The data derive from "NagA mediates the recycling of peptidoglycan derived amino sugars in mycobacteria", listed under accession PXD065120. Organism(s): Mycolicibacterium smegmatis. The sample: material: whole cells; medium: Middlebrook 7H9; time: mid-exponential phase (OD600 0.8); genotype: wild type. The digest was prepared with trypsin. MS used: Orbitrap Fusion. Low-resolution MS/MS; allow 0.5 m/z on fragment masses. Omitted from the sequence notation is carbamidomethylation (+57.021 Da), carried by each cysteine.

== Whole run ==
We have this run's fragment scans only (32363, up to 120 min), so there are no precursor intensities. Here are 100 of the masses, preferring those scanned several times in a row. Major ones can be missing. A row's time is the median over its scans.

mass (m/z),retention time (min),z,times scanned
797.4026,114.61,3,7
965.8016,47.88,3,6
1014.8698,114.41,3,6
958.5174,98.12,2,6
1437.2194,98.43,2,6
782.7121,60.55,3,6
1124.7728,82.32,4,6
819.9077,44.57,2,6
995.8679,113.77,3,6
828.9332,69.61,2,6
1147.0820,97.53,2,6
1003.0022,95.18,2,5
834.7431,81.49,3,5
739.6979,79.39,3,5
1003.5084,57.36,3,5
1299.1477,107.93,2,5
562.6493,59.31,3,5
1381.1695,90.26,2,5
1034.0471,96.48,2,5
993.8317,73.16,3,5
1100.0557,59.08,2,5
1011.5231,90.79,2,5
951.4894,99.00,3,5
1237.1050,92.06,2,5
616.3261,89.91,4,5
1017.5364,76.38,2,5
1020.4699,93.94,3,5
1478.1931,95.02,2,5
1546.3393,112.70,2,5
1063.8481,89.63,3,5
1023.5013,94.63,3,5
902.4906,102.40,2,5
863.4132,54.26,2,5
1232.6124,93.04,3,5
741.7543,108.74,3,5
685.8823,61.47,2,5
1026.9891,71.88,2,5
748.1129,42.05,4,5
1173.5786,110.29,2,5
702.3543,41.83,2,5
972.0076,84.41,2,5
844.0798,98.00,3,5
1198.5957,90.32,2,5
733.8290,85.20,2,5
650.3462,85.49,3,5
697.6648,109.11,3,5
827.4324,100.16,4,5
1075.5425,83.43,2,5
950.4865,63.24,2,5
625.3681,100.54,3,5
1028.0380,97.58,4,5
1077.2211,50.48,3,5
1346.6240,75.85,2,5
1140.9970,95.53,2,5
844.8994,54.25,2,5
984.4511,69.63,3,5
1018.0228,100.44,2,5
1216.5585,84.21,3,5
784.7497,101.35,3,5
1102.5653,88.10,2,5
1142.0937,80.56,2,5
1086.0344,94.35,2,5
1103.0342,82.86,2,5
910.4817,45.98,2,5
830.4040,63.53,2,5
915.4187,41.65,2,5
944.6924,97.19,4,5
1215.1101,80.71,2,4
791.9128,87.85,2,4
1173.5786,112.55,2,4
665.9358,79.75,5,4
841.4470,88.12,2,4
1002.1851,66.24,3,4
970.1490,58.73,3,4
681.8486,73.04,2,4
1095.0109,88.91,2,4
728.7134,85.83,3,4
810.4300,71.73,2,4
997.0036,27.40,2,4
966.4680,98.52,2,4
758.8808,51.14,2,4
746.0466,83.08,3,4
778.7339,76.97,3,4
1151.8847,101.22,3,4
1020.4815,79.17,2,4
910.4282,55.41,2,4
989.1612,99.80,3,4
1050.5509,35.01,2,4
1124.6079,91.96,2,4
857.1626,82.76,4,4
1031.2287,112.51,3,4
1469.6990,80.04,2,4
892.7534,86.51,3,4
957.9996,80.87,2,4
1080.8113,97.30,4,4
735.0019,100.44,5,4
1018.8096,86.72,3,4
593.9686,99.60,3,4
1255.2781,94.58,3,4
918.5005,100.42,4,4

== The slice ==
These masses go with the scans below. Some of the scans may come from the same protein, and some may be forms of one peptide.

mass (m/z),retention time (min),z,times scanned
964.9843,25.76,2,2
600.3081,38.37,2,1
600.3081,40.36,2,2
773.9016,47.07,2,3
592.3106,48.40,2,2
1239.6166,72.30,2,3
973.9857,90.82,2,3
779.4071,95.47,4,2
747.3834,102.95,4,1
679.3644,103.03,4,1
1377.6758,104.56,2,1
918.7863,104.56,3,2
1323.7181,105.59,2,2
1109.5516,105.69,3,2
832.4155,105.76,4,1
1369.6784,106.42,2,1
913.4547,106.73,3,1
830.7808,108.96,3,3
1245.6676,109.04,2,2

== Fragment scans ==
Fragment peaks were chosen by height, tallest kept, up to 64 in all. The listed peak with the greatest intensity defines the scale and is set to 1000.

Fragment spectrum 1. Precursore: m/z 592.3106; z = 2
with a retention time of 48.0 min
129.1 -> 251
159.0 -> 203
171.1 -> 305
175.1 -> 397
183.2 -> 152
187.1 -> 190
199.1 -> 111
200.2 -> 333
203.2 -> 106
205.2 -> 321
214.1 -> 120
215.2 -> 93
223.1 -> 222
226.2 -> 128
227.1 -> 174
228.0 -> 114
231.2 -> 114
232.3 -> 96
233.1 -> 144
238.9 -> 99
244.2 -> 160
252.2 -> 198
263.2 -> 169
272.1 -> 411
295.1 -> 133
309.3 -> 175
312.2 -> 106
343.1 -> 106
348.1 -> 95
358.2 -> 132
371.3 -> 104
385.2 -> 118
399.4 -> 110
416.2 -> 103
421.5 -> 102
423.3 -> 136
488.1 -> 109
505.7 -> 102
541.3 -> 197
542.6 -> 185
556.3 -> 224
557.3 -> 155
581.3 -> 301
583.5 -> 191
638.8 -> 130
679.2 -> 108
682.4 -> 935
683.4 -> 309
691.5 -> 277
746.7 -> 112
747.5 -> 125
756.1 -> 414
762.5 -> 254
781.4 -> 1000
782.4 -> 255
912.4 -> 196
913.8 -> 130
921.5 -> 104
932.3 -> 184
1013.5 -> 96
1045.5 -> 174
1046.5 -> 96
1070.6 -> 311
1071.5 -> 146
Match: LGTMVTSATFR [0.99]
Protein: Monooxygenase (MSMEG_0702, A0QQC1)
Annotated peaks: 175.1 -> y1, 423.3 -> y3, 581.3 -> y5, 682.4 -> y6, 781.4 -> y7, 912.4 -> y8, 1013.5 -> y9, 1070.6 -> y10, 171.1 -> b2, 272.1 -> b3, 385.2 -> b4-H2O, 244.2 -> a3, 583.5 -> precursor-H2O^2+, 683.4 -> y6 isotope, 782.4 -> y7 isotope, 1071.5 -> y10 isotope

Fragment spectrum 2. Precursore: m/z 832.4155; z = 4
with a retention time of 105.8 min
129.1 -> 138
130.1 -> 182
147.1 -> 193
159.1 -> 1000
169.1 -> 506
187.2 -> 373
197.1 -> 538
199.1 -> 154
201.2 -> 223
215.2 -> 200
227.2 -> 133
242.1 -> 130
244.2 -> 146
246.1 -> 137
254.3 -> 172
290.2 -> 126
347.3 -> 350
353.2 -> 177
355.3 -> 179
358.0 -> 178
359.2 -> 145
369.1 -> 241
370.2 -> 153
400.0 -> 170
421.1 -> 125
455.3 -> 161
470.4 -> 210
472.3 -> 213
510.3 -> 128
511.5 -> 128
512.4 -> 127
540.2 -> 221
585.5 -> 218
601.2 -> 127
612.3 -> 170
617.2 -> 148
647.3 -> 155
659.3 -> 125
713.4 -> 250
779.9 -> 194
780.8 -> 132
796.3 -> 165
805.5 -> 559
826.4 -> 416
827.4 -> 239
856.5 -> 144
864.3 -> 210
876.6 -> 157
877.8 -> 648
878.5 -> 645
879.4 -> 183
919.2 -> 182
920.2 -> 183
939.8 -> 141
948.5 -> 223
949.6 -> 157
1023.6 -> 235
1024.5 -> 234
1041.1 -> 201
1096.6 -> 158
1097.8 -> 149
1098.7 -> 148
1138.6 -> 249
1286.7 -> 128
Match: LTEQLQILTGMWGTPVGDTFDFAGTHYTVK [0.99]
Protein: Monooxygenase (MSMEG_0702, A0QQC1)
Annotated peaks: 147.1 -> y1, 246.1 -> y2, 347.3 -> y3, 510.3 -> y4, 647.3 -> y5, 805.5 -> y7, 876.6 -> y8, 1138.6 -> y10, 779.9 -> y14^2+, 877.8 -> y16^2+, 215.2 -> b2, 472.3 -> b4, 585.5 -> b5, 713.4 -> b6, 826.4 -> b7, 129.1 -> y1-H2O, 130.1 -> y1-NH3, 1041.1 -> y19-H2O^2+, 197.1 -> b2-H2O, 455.3 -> b4-NH3, 187.2 -> a2, 1023.6 -> y9 or b9-NH3, 159.1 -> imm(W), 827.4 -> b7 isotope

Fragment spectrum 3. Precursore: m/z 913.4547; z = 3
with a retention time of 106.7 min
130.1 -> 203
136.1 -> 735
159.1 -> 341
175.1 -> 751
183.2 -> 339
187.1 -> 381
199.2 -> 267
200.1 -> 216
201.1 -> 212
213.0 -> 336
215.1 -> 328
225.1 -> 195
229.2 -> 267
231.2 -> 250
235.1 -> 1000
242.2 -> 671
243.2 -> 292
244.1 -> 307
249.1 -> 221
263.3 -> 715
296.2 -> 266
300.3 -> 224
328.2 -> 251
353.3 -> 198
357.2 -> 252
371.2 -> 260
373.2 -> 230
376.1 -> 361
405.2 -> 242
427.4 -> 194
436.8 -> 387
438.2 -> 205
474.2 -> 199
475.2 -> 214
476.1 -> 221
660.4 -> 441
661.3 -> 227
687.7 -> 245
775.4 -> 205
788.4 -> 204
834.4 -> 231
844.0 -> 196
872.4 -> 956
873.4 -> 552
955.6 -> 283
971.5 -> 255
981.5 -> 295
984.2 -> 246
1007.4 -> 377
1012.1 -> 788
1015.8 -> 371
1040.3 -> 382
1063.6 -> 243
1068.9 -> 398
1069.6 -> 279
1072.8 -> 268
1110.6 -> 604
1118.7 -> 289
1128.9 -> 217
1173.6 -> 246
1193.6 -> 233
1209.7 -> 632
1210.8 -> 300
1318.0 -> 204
Match: VYLQVLDMSDLDHVEFFANEVVR [0.98]
Protein: Monooxygenase (MSMEG_0702, A0QQC1)
Annotated peaks: 175.1 -> y1, 373.2 -> y3, 187.1 -> y3^2+, 834.4 -> y7, 981.5 -> y8, 1110.6 -> y9, 1209.7 -> y10, 1012.1 -> y17^2+, 1068.9 -> y18^2+, 263.3 -> b2, 376.1 -> b3, 235.1 -> a2, 788.4 -> y13^2+ or y20^3+, 136.1 -> imm(Y), 1210.8 -> y10 isotope

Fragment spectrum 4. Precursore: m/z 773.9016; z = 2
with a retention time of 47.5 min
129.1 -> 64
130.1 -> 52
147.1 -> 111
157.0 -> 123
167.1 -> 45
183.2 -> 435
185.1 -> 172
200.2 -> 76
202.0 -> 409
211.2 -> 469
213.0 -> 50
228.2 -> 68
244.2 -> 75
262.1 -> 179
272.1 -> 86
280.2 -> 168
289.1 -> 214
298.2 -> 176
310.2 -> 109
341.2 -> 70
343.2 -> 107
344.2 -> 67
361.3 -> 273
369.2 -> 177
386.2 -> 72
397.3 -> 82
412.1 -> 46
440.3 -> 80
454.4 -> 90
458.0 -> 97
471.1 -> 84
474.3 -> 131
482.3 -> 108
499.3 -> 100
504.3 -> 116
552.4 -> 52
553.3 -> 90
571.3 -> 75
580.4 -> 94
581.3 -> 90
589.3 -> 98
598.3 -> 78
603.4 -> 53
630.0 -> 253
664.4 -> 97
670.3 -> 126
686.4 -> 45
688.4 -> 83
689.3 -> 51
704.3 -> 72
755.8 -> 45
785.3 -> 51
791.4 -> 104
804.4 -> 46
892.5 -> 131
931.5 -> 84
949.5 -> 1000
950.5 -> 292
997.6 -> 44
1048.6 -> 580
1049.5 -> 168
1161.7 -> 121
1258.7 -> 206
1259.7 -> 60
Match: SNSPLVGTSTEIVDK [0.99]
Protein: Monooxygenase (MSMEG_0702, A0QQC1)
Annotated peaks: 147.1 -> y1, 262.1 -> y2, 361.3 -> y3, 474.3 -> y4, 603.4 -> y5, 704.3 -> y6, 791.4 -> y7, 892.5 -> y8, 949.5 -> y9, 1048.6 -> y10, 1161.7 -> y11, 1258.7 -> y12, 630.0 -> y12^2+, 202.0 -> b2, 289.1 -> b3, 386.2 -> b4, 499.3 -> b5, 598.3 -> b6, 129.1 -> y1-H2O, 244.2 -> y2-H2O, 343.2 -> y3-H2O, 686.4 -> y6-H2O, 931.5 -> y9-H2O, 664.4 -> y13-H2O^2+, 185.1 -> b2-NH3, 272.1 -> b3-NH3, 369.2 -> b4-NH3, 482.3 -> b5-NH3, 580.4 -> b6-H2O, 950.5 -> y9 isotope, 1049.5 -> y10 isotope, 1259.7 -> y12 isotope

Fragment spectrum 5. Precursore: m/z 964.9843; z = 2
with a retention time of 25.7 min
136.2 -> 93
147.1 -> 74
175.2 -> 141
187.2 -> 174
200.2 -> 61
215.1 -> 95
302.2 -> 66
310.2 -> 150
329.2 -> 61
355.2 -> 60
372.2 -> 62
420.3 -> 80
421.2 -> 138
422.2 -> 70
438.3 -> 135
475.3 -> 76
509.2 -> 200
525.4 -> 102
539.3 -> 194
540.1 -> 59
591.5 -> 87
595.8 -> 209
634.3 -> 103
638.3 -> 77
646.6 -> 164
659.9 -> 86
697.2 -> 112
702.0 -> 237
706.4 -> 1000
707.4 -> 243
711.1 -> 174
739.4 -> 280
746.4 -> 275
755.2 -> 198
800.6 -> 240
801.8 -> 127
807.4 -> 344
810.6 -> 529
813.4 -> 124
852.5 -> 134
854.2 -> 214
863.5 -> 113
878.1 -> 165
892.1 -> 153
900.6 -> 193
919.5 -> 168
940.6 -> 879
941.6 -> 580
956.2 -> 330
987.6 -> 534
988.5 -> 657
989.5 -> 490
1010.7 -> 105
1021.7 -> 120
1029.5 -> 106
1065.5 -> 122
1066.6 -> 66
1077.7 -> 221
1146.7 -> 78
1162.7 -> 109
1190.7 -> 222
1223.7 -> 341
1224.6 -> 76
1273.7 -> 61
Match: TLYGRDPHHITEAQYK [0.99]
Protein: Imidazoleglycerol-phosphate dehydratase (hisB, A0QX83)
Annotated peaks: 147.1 -> y1, 310.2 -> y2, 438.3 -> y3, 509.2 -> y4, 638.3 -> y5, 739.4 -> y6, 852.5 -> y7, 989.5 -> y8, 1223.7 -> y10, 215.1 -> b2, 591.5 -> b5, 706.4 -> b6, 940.6 -> b8, 1077.7 -> b9, 539.3 -> b9^2+, 1190.7 -> b10, 646.6 -> b11^2+, 711.1 -> b12^2+, 810.6 -> b14^2+, 892.1 -> b15^2+, 420.3 -> y3-H2O, 421.2 -> y3-NH3, 1273.7 -> b11-H2O, 187.2 -> a2, 1162.7 -> a10, 956.2 -> precursor-H2O^2+, 136.2 -> imm(Y), 707.4 -> b6 isotope, 941.6 -> b8 isotope, 1224.6 -> y10 isotope

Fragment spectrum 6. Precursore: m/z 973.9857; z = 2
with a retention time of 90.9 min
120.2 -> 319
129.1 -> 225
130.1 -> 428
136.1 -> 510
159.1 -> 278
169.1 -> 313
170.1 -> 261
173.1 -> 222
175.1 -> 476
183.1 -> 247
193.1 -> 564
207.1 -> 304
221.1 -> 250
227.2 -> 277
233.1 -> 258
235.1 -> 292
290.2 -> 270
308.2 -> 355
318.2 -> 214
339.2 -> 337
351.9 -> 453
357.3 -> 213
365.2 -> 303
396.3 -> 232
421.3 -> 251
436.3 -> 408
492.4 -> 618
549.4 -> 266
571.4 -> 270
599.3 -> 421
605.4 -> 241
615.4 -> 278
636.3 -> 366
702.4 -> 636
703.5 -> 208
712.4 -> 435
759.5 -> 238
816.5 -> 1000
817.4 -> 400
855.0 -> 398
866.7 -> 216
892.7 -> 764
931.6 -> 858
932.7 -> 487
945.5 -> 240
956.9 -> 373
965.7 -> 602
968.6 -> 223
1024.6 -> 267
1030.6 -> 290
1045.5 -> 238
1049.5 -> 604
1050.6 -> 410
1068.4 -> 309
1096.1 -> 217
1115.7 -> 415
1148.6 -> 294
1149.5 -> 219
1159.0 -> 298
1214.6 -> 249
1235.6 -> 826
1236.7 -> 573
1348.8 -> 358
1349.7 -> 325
Match: YPGPLAISVAQVDEMSGGR [0.90]
Protein: Monooxygenase (MSMEG_0702, A0QQC1)
Annotated peaks: 175.1 -> y1, 636.3 -> y6, 1049.5 -> y10, 1148.6 -> y11, 1235.6 -> y12, 1348.8 -> y13, 892.7 -> y18^2+, 318.2 -> b3, 599.3 -> b6, 712.4 -> b7, 233.1 -> a2, 290.2 -> a3, 571.4 -> a6, 1050.6 -> y10 isotope, 1149.5 -> y11 isotope, 1236.7 -> y12 isotope, 1349.7 -> y13 isotope

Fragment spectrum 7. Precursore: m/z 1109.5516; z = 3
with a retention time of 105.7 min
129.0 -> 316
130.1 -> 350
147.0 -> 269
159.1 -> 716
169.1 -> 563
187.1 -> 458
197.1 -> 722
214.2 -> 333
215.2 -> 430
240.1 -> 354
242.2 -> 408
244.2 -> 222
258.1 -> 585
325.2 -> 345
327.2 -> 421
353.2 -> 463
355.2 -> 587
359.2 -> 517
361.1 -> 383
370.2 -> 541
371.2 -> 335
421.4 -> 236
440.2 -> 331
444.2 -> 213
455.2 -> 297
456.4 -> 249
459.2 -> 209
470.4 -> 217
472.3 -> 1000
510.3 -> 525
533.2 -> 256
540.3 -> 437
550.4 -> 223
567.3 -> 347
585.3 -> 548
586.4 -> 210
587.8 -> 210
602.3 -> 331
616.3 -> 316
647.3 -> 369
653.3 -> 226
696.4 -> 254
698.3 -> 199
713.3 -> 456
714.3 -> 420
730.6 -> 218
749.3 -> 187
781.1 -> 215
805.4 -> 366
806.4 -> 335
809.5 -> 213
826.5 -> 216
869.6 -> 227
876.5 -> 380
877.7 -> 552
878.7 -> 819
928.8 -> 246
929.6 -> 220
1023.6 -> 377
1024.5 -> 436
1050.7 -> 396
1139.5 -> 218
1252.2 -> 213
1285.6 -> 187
The same neutral mass as scan 2, in a different charge state and at about the same time. Shared peaks include scan 2's b5, b6, b7, y1, y4, y5, y7 and y8.
Match: LTEQLQILTGMWGTPVGDTFDFAGTHYTVK [0.90]
Protein: Monooxygenase (MSMEG_0702, A0QQC1)
Annotated peaks: 147.0 -> y1, 510.3 -> y4, 647.3 -> y5, 805.4 -> y7, 876.5 -> y8, 1023.6 -> y9, 1285.6 -> y11, 928.8 -> y17^2+, 215.2 -> b2, 472.3 -> b4, 585.3 -> b5, 713.3 -> b6, 826.5 -> b7, 470.4 -> b8^2+, 455.2 -> b4-NH3, 696.4 -> b6-NH3, 809.5 -> b7-NH3, 187.1 -> a2, 444.2 -> a4, 159.1 -> imm(W), 586.4 -> b5 isotope

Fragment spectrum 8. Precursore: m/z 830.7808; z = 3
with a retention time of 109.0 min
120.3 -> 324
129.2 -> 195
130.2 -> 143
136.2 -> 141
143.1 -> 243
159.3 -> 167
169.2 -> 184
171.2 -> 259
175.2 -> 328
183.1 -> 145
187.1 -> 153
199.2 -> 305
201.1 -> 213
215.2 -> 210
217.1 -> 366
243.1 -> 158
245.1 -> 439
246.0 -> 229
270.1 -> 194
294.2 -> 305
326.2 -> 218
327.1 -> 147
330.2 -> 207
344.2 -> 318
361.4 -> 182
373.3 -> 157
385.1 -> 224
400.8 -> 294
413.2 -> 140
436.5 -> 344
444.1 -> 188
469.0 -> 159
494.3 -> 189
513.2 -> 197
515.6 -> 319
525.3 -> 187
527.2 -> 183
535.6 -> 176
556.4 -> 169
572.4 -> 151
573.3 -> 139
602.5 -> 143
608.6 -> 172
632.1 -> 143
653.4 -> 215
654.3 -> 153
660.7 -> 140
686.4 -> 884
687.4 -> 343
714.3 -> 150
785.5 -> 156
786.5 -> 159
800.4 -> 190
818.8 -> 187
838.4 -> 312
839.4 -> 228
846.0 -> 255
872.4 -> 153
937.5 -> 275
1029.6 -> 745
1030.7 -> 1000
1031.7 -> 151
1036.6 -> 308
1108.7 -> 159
Match: TPALAAQFASEFNIPFVPLDTLK [0.90]
Protein: Monooxygenase (MSMEG_0702, A0QQC1)
Annotated peaks: 361.4 -> y3, 686.4 -> y6, 785.5 -> y7, 1029.6 -> y9, 515.6 -> y9^2+, 846.0 -> y15^2+, 199.2 -> b2, 270.1 -> b3, 525.3 -> b6, 653.4 -> b7, 800.4 -> b8, 129.2 -> y1-H2O, 243.1 -> y2-NH3, 171.2 -> a2, 120.3 -> imm(F), 687.4 -> y6 isotope

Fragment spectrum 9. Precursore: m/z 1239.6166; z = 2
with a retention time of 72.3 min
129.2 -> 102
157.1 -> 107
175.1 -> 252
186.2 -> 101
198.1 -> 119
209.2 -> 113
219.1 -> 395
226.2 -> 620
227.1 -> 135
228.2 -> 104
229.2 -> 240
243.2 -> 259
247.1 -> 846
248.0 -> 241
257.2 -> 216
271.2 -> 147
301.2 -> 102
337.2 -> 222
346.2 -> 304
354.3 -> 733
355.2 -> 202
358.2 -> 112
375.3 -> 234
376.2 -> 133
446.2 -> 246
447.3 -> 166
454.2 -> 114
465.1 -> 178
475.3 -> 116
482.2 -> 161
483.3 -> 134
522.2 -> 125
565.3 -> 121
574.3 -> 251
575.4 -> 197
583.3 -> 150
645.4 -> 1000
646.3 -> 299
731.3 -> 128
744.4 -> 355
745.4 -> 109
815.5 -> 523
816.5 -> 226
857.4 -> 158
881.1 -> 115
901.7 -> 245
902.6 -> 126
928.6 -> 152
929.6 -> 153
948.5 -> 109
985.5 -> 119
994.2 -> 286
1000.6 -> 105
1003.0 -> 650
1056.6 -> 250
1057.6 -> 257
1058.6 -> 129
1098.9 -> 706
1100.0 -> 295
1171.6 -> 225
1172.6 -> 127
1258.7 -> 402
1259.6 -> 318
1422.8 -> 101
Match: VFVEPQQGATYSDQLAVAQAAER [0.99]
Protein: Monooxygenase (MSMEG_0702, A0QQC1)
Annotated peaks: 175.1 -> y1, 375.3 -> y3, 446.2 -> y4, 574.3 -> y5, 645.4 -> y6, 744.4 -> y7, 815.5 -> y8, 928.6 -> y9, 1056.6 -> y10, 1171.6 -> y11, 1258.7 -> y12, 247.1 -> b2, 346.2 -> b3, 475.3 -> b4, 1057.6 -> b10, 157.1 -> y1-H2O, 358.2 -> y3-NH3, 229.2 -> b2-H2O, 219.1 -> a2, 857.4 -> a8, 646.3 -> y6 isotope, 745.4 -> y7 isotope, 816.5 -> y8 isotope, 1058.6 -> b10 isotope, 1172.6 -> y11 isotope, 1259.6 -> y12 isotope

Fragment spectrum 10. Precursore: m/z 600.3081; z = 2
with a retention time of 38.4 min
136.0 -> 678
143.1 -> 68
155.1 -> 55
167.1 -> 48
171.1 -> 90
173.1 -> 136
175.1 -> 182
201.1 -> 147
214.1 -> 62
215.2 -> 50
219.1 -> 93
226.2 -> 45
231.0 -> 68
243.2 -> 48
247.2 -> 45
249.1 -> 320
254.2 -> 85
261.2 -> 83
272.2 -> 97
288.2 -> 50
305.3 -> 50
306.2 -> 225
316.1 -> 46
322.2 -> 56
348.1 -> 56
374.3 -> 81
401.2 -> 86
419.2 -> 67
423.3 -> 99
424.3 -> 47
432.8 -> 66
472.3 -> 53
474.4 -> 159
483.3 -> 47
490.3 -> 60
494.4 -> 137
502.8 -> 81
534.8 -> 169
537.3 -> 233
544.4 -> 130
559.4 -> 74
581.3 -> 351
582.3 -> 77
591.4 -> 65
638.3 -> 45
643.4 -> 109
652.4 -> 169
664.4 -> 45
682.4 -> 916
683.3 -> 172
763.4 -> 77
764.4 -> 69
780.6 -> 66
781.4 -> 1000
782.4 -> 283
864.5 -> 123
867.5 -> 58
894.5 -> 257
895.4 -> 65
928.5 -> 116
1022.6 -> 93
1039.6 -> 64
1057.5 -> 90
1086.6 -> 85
Relative to scan 1, the neutral mass is about 15.99 Da heavier. The peaks in common include scan 1's b2, b3, y1, y3, y5, y6 and y7. Moved by the same mass: scan 1's y8 to 928.5, y10 to 1086.6.
Match: LGTM(ox)VTSATFR [0.99]
Protein: Monooxygenase (MSMEG_0702, A0QQC1)
Annotated peaks: 175.1 -> y1, 322.2 -> y2, 423.3 -> y3, 494.4 -> y4, 581.3 -> y5, 682.4 -> y6, 781.4 -> y7, 928.5 -> y8, 1086.6 -> y10, 171.1 -> b2, 272.2 -> b3, 419.2 -> b4, 664.4 -> y6-H2O, 763.4 -> y7-H2O, 534.8 -> y10-H2O^2+, 254.2 -> b3-H2O, 401.2 -> b4-H2O, 143.1 -> a2, 490.3 -> a5, 582.3 -> y5 isotope, 683.3 -> y6 isotope, 782.4 -> y7 isotope

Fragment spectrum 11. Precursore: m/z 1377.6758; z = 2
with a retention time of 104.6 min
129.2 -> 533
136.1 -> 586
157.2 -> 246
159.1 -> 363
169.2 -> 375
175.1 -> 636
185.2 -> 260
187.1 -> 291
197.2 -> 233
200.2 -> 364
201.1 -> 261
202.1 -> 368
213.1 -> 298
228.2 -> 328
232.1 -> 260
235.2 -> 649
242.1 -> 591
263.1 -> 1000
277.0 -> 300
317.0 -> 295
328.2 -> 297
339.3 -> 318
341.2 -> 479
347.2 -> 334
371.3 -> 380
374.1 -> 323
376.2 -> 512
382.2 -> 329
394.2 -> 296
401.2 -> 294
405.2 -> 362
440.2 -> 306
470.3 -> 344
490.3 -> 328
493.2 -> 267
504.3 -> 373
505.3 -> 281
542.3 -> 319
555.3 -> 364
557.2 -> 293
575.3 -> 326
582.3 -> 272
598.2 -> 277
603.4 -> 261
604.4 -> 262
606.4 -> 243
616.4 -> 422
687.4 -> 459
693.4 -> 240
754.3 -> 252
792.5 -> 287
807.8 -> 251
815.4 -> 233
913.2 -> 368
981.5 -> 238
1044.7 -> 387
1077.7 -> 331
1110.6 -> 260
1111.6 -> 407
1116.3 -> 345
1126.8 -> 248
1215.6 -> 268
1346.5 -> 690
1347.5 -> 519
Relative to scan 3, this peptide measures about 15.99 Da heavier. The peaks in common include that scan's b2, b3, y1, y8 and y9.
Match: VYLQVLDM(ox)SDLDHVEFFANEVVR [0.99]
Protein: Monooxygenase (MSMEG_0702, A0QQC1)
Annotated peaks: 175.1 -> y1, 616.4 -> y5, 687.4 -> y6, 981.5 -> y8, 1110.6 -> y9, 1346.5 -> y11, 263.1 -> b2, 376.2 -> b3, 504.3 -> b4, 603.4 -> b5, 157.2 -> y1-H2O, 598.2 -> y5-H2O, 235.2 -> a2, 136.1 -> imm(Y), 1347.5 -> y11 isotope

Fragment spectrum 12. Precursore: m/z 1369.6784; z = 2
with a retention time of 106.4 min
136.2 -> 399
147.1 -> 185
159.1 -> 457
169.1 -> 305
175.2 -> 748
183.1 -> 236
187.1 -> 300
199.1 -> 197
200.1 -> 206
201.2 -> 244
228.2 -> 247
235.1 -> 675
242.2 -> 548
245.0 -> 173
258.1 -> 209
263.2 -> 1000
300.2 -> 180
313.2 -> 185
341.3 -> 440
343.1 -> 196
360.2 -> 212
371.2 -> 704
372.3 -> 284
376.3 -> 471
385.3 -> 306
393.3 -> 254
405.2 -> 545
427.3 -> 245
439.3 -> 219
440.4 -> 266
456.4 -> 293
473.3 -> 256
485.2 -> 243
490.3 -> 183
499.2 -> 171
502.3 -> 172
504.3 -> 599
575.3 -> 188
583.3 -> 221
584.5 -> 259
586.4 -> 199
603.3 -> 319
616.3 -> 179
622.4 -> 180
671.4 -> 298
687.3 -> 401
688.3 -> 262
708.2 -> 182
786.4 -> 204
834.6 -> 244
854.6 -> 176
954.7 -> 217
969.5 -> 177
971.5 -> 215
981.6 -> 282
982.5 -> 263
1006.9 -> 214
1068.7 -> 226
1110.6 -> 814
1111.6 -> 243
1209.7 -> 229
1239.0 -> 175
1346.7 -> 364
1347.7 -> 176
Same neutral mass as scan 3, in a different charge state and at about the same time. The peaks in common include that scan's b2, b3, y1, y7, y8, y9, y10 and y18^2+.
Match: VYLQVLDMSDLDHVEFFANEVVR [0.99]
Protein: Monooxygenase (MSMEG_0702, A0QQC1)
Annotated peaks: 175.2 -> y1, 502.3 -> y4, 616.3 -> y5, 687.3 -> y6, 834.6 -> y7, 981.6 -> y8, 1110.6 -> y9, 1209.7 -> y10, 1346.7 -> y11, 954.7 -> y16^2+, 1068.7 -> y18^2+, 263.2 -> b2, 376.3 -> b3, 504.3 -> b4, 603.3 -> b5, 586.4 -> b5-NH3, 235.1 -> a2, 575.3 -> a5, 136.2 -> imm(Y), 1111.6 -> y9 isotope, 1347.7 -> y11 isotope

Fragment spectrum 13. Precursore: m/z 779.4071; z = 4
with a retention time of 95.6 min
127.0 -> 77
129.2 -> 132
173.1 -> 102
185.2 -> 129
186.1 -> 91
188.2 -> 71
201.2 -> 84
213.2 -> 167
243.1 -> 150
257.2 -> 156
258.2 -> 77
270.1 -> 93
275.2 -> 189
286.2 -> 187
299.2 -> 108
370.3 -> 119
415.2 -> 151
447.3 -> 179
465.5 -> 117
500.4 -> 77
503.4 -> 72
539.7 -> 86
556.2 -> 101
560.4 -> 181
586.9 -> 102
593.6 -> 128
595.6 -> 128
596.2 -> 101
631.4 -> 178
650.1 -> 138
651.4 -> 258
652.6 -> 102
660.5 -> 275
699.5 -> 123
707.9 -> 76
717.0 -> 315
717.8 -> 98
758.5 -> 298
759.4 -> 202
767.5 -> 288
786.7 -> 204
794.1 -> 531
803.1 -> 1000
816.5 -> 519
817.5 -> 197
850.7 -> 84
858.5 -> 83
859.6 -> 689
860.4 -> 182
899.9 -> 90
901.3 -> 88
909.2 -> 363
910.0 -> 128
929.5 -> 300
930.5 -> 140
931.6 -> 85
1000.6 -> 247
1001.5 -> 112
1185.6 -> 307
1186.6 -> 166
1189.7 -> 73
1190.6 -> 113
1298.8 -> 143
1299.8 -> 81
Match: GDIEIEGHHTVEDTAIVLGQALGQALGDKK [0.99]
Protein: Imidazoleglycerol-phosphate dehydratase (hisB, A0QX83)
Annotated peaks: 275.2 -> y2, 447.3 -> y4, 560.4 -> y5, 631.4 -> y6, 759.4 -> y7, 816.5 -> y8, 929.5 -> y9, 465.5 -> y9^2+, 1000.6 -> y10, 1185.6 -> y12, 1298.8 -> y13, 650.1 -> y13^2+, 699.5 -> y14^2+, 173.1 -> b2, 286.2 -> b3, 415.2 -> b4, 717.0 -> b13^2+, 767.5 -> b14^2+, 803.1 -> b15^2+, 859.6 -> b16^2+, 909.2 -> b17^2+, 257.2 -> y2-H2O, 707.9 -> b13-H2O^2+, 794.1 -> b15-H2O^2+, 500.4 -> a5, 899.9 -> b17-H2O^2+ or y18^2+, 817.5 -> y8 isotope, 930.5 -> y9 isotope, 1001.5 -> y10 isotope, 1186.6 -> y12 isotope, 1299.8 -> y13 isotope

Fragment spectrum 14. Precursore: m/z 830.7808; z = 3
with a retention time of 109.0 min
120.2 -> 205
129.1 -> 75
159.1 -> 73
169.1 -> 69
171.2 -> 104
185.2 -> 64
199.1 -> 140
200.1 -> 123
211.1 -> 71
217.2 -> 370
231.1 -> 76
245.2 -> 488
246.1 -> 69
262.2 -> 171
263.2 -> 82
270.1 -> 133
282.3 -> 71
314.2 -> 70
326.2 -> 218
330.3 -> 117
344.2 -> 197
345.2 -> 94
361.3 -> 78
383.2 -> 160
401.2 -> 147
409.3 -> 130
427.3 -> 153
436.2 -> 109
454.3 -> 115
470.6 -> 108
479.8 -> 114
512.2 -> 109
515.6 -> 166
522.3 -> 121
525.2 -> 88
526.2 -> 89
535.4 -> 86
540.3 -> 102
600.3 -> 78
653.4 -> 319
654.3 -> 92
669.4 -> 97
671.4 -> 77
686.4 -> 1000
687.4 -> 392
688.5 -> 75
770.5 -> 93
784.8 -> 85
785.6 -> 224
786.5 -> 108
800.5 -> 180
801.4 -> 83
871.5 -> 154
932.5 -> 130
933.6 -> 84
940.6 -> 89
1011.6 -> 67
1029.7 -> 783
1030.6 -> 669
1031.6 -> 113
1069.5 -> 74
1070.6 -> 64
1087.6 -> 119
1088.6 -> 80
The same precursor as scan 8 and at about the same time. The peaks in common include scan 8's b3, b6, b7, b8, y3, y6, y7 and y9.
Match: TPALAAQFASEFNIPFVPLDTLK [0.99]
Protein: Monooxygenase (MSMEG_0702, A0QQC1)
Annotated peaks: 361.3 -> y3, 686.4 -> y6, 785.6 -> y7, 932.5 -> y8, 1029.7 -> y9, 199.1 -> b2, 270.1 -> b3, 383.2 -> b4, 454.3 -> b5, 525.2 -> b6, 653.4 -> b7, 800.5 -> b8, 871.5 -> b9, 1087.6 -> b11, 129.1 -> y1-H2O, 669.4 -> y6-NH3, 1011.6 -> y9-H2O, 940.6 -> b10-H2O, 1069.5 -> b11-H2O, 535.4 -> b11-H2O^2+, 171.2 -> a2, 436.2 -> b5-H2O or b9^2+, 120.2 -> imm(F), 654.3 -> b7 isotope, 687.4 -> y6 isotope, 786.5 -> y7 isotope, 801.4 -> b8 isotope, 933.6 -> y8 isotope, 1088.6 -> b11 isotope

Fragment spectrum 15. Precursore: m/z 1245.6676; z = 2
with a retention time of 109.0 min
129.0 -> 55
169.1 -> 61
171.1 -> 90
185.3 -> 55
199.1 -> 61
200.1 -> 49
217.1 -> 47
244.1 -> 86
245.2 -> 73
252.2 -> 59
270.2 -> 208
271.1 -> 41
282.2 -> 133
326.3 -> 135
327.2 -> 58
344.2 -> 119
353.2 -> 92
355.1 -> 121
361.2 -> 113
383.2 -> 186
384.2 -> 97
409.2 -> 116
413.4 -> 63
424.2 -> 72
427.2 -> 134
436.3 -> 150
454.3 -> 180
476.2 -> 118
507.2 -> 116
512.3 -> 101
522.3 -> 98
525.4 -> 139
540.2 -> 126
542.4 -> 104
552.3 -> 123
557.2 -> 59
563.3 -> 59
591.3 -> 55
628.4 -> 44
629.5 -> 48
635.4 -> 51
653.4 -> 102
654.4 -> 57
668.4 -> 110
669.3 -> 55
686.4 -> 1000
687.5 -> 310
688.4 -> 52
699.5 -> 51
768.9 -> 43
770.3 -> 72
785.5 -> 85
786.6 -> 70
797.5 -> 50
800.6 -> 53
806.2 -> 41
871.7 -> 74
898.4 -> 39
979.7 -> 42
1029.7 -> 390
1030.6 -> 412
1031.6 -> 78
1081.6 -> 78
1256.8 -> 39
Same neutral mass as scan 8, in a different charge state and at about the same time. Recurring here: scan 8's b3, b6, b7, b8, y3, y6, y7 and y9.
Match: TPALAAQFASEFNIPFVPLDTLK [0.99]
Protein: Monooxygenase (MSMEG_0702, A0QQC1)
Annotated peaks: 361.2 -> y3, 476.2 -> y4, 686.4 -> y6, 785.5 -> y7, 1029.7 -> y9, 1256.8 -> y11, 199.1 -> b2, 270.2 -> b3, 383.2 -> b4, 454.3 -> b5, 525.4 -> b6, 653.4 -> b7, 800.6 -> b8, 129.0 -> y1-H2O, 344.2 -> y3-NH3, 668.4 -> y6-H2O, 252.2 -> b3-H2O, 436.3 -> b5-H2O, 507.2 -> b6-H2O, 635.4 -> b7-H2O, 171.1 -> a2, 654.4 -> b7 isotope, 687.5 -> y6 isotope

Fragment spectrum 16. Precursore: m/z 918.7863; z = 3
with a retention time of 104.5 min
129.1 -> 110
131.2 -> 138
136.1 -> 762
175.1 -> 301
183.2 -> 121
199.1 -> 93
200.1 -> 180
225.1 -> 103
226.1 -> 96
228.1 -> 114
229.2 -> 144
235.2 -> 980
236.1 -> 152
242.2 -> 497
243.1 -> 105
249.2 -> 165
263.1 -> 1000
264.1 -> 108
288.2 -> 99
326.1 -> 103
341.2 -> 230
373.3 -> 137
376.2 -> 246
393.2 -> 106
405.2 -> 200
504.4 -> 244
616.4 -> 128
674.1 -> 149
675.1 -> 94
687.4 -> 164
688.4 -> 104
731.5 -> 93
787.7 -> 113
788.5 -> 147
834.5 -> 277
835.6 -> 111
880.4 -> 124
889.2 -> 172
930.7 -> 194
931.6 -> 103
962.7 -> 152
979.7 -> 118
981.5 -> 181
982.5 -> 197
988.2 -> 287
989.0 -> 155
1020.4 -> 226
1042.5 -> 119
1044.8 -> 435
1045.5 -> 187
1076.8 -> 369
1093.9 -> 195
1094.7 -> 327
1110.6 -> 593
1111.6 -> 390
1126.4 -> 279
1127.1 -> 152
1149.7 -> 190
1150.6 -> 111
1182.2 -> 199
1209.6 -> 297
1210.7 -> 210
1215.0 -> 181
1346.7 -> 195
The same neutral mass as scan 11, at another charge and at about the same time. Shared peaks include that scan's b3, b4, y1, y5, y6, y8, y9 and y11.
Match: VYLQVLDM(ox)SDLDHVEFFANEVVR [0.99]
Protein: Monooxygenase (MSMEG_0702, A0QQC1)
Annotated peaks: 175.1 -> y1, 373.3 -> y3, 616.4 -> y5, 687.4 -> y6, 834.5 -> y7, 981.5 -> y8, 1110.6 -> y9, 1209.6 -> y10, 1346.7 -> y11, 674.1 -> y11^2+, 731.5 -> y12^2+, 889.2 -> y15^2+, 962.7 -> y16^2+, 1076.8 -> y18^2+, 1126.4 -> y19^2+, 263.1 -> b2, 376.2 -> b3, 504.4 -> b4, 1127.1 -> b19^2+, 235.2 -> a2, 136.1 -> imm(Y), 835.6 -> y7 isotope, 1111.6 -> y9 isotope, 1210.7 -> y10 isotope

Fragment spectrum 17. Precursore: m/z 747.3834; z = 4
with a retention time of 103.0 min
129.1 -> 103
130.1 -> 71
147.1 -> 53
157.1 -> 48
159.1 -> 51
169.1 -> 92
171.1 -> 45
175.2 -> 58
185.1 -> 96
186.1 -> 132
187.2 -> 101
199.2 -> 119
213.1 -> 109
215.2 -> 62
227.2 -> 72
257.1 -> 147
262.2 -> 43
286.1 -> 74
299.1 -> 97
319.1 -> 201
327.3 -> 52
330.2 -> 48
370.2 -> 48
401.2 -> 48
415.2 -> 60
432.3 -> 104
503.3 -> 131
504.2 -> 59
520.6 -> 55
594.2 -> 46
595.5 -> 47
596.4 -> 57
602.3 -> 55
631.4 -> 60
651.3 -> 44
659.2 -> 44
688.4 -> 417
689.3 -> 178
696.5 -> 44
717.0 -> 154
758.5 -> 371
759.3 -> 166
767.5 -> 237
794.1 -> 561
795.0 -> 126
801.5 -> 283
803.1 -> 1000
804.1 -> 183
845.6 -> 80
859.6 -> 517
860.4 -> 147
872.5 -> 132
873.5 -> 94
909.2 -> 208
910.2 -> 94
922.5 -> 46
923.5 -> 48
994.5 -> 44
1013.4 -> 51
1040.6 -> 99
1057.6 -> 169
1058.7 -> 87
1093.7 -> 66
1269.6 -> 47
Against scan 13, this peptide measures about 128.09 Da lighter. The peaks in common include that scan's b3, b4, b13^2+, b14^2+, b15^2+ and b16^2+. Moved by the same mass: scan 13's y2 to 147.1 (y1 here), y4 to 319.1 (y3 here), y5 to 432.3 (y4 here), y6 to 503.3 (y5 here), y7 to 631.4 (y6 here).
Match: GDIEIEGHHTVEDTAIVLGQALGQALGDK [0.99]
Protein: Imidazoleglycerol-phosphate dehydratase (hisB, A0QX83)
Annotated peaks: 147.1 -> y1, 262.2 -> y2, 319.1 -> y3, 432.3 -> y4, 503.3 -> y5, 631.4 -> y6, 688.4 -> y7, 801.5 -> y8, 401.2 -> y8^2+, 872.5 -> y9, 1057.6 -> y11, 286.1 -> b3, 415.2 -> b4, 717.0 -> b13^2+, 767.5 -> b14^2+, 803.1 -> b15^2+, 859.6 -> b16^2+, 1093.7 -> b21^2+, 129.1 -> y1-H2O, 1040.6 -> y11-NH3, 794.1 -> b15-H2O^2+, 758.5 -> y22^3+ or b14-H2O^2+, 909.2 -> b17^2+ or b27^3+, 504.2 -> y5 isotope, 689.3 -> y7 isotope, 873.5 -> y9 isotope, 1058.7 -> y11 isotope

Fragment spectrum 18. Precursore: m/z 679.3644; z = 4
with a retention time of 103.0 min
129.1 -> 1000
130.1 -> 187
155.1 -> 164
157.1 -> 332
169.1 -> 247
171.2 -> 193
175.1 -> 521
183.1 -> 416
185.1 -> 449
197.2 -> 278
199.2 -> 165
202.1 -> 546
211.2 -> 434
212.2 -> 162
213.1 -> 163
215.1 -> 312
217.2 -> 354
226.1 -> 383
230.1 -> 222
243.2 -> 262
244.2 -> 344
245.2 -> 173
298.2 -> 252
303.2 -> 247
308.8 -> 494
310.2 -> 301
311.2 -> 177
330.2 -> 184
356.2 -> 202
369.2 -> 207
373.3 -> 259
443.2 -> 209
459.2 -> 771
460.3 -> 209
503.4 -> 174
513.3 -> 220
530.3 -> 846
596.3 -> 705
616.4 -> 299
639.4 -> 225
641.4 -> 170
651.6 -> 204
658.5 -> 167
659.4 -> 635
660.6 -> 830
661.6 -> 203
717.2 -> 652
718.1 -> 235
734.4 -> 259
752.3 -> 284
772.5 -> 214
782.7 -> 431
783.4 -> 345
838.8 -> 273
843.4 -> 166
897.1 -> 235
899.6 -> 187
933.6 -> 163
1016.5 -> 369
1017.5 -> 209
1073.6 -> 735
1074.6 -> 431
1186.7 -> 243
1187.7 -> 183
Match: SNSPLVGTSTEIVDKLGPFIEAGVQR [0.90]
Protein: Monooxygenase (MSMEG_0702, A0QQC1)
Annotated peaks: 175.1 -> y1, 303.2 -> y2, 459.2 -> y4, 230.1 -> y4^2+, 530.3 -> y5, 659.4 -> y6, 330.2 -> y6^2+, 772.5 -> y7, 1016.5 -> y9, 1073.6 -> y10, 1186.7 -> y11, 838.8 -> y24^3+, 202.1 -> b2, 843.4 -> b9, 157.1 -> y1-H2O, 513.3 -> y5-NH3, 641.4 -> y6-H2O, 369.2 -> b4-NH3, 460.3 -> y4 isotope, 1017.5 -> y9 isotope, 1074.6 -> y10 isotope, 1187.7 -> y11 isotope

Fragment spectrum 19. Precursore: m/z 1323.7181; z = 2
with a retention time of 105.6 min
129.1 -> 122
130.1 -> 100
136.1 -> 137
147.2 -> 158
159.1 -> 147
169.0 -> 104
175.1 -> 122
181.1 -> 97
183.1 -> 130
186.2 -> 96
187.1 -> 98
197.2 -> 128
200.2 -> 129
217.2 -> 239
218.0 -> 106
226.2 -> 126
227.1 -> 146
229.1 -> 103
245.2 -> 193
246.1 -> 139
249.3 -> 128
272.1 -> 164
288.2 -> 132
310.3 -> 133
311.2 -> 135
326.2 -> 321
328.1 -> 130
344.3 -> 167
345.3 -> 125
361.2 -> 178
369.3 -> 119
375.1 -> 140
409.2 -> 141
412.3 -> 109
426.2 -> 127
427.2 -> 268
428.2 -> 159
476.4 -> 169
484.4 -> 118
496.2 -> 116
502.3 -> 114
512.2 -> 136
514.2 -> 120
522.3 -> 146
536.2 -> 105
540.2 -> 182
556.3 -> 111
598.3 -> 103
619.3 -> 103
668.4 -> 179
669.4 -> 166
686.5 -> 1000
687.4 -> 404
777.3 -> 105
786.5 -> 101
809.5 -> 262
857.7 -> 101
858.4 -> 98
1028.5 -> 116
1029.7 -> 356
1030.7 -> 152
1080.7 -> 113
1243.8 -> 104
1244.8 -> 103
Relative to scan 15, this peptide measures about 156.10 Da heavier. Recurring here: that scan's y3, y4, y6 and y9. Moved by the same mass: that scan's b3 to 426.2 (b4 here), b7 to 809.5 (b8 here).
Match: RTPALAAQFASEFNIPFVPLDTLK [0.90]
Protein: Monooxygenase (MSMEG_0702, A0QQC1)
Annotated peaks: 147.2 -> y1, 361.2 -> y3, 476.4 -> y4, 686.5 -> y6, 1029.7 -> y9, 426.2 -> b4, 809.5 -> b8, 1243.8 -> b12, 344.3 -> y3-NH3, 668.4 -> y6-H2O, 129.1 -> a1 or y1-H2O, 687.4 -> y6 isotope, 1030.7 -> y9 isotope

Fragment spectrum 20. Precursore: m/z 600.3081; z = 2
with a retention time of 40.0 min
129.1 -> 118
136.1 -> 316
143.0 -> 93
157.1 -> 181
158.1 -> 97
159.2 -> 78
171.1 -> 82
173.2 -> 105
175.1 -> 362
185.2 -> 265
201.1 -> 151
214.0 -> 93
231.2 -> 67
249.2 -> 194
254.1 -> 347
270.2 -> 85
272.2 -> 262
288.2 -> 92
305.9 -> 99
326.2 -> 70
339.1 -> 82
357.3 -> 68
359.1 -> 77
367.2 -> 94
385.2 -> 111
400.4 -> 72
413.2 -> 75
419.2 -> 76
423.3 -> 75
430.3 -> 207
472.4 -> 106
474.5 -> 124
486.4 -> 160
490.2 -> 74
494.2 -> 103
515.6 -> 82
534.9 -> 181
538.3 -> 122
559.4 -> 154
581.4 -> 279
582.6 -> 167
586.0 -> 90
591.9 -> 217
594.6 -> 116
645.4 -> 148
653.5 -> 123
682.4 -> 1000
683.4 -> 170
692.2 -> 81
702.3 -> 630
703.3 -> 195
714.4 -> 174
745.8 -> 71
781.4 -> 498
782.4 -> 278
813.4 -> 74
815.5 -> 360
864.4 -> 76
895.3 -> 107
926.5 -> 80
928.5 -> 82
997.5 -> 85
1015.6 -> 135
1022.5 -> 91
Same precursor as scan 10, but 2 min later. Recurring here: scan 10's b4, y1, y3, y4, y5, y6, y7 and y8.
Match: LGTM(ox)VTSATFR [0.99]
Protein: Monooxygenase (MSMEG_0702, A0QQC1)
Annotated peaks: 175.1 -> y1, 423.3 -> y3, 494.2 -> y4, 581.4 -> y5, 682.4 -> y6, 781.4 -> y7, 928.5 -> y8, 171.1 -> b2, 272.2 -> b3, 419.2 -> b4, 157.1 -> y1-H2O, 254.1 -> b3-H2O, 490.2 -> a5, 997.5 -> a10, 683.4 -> y6 isotope, 782.4 -> y7 isotope

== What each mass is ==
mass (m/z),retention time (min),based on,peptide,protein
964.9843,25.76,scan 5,TLYGRDPHHITEAQYK,hisB
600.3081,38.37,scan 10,LGTM(ox)VTSATFR,Monooxygenase (A0QQC1)
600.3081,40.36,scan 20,LGTM(ox)VTSATFR,Monooxygenase (A0QQC1)
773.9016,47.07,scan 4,SNSPLVGTSTEIVDK,Monooxygenase (A0QQC1)
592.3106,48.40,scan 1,LGTMVTSATFR,Monooxygenase (A0QQC1)
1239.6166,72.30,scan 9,VFVEPQQGATYSDQLAVAQAAER,Monooxygenase (A0QQC1)
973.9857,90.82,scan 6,YPGPLAISVAQVDEMSGGR,Monooxygenase (A0QQC1)
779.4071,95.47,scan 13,GDIEIEGHHTVEDTAIVLGQALGQALGDKK,hisB
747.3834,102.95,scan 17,GDIEIEGHHTVEDTAIVLGQALGQALGDK,hisB
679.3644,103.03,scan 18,SNSPLVGTSTEIVDKLGPFIEAGVQR,Monooxygenase (A0QQC1)
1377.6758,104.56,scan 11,VYLQVLDM(ox)SDLDHVEFFANEVVR,Monooxygenase (A0QQC1)
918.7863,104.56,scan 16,VYLQVLDM(ox)SDLDHVEFFANEVVR,Monooxygenase (A0QQC1)
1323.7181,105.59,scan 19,RTPALAAQFASEFNIPFVPLDTLK,Monooxygenase (A0QQC1)
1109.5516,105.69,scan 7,LTEQLQILTGMWGTPVGDTFDFAGTHYTVK,Monooxygenase (A0QQC1)
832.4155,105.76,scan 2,LTEQLQILTGMWGTPVGDTFDFAGTHYTVK,Monooxygenase (A0QQC1)
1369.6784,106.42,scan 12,VYLQVLDMSDLDHVEFFANEVVR,Monooxygenase (A0QQC1)
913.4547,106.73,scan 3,VYLQVLDMSDLDHVEFFANEVVR,Monooxygenase (A0QQC1)
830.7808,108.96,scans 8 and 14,TPALAAQFASEFNIPFVPLDTLK,Monooxygenase (A0QQC1)
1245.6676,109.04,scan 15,TPALAAQFASEFNIPFVPLDTLK,Monooxygenase (A0QQC1)

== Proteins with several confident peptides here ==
- Scans 1, 2, 3, 4, 6, 7, 8, 9, 10, 11, 12, 14, 15, 16, 18, 19 and 20: 9 peptides of Monooxygenase (MSMEG_0702, A0QQC1). These scans cover residues 5-27, 69-98, 129-158, 183-206 and 259-307 of its 310 residues.
- Scans 5, 13 and 17: 3 peptides of Imidazoleglycerol-phosphate dehydratase (hisB, A0QX83). These scans cover residues 62-91 and 165-180 of its 206 residues.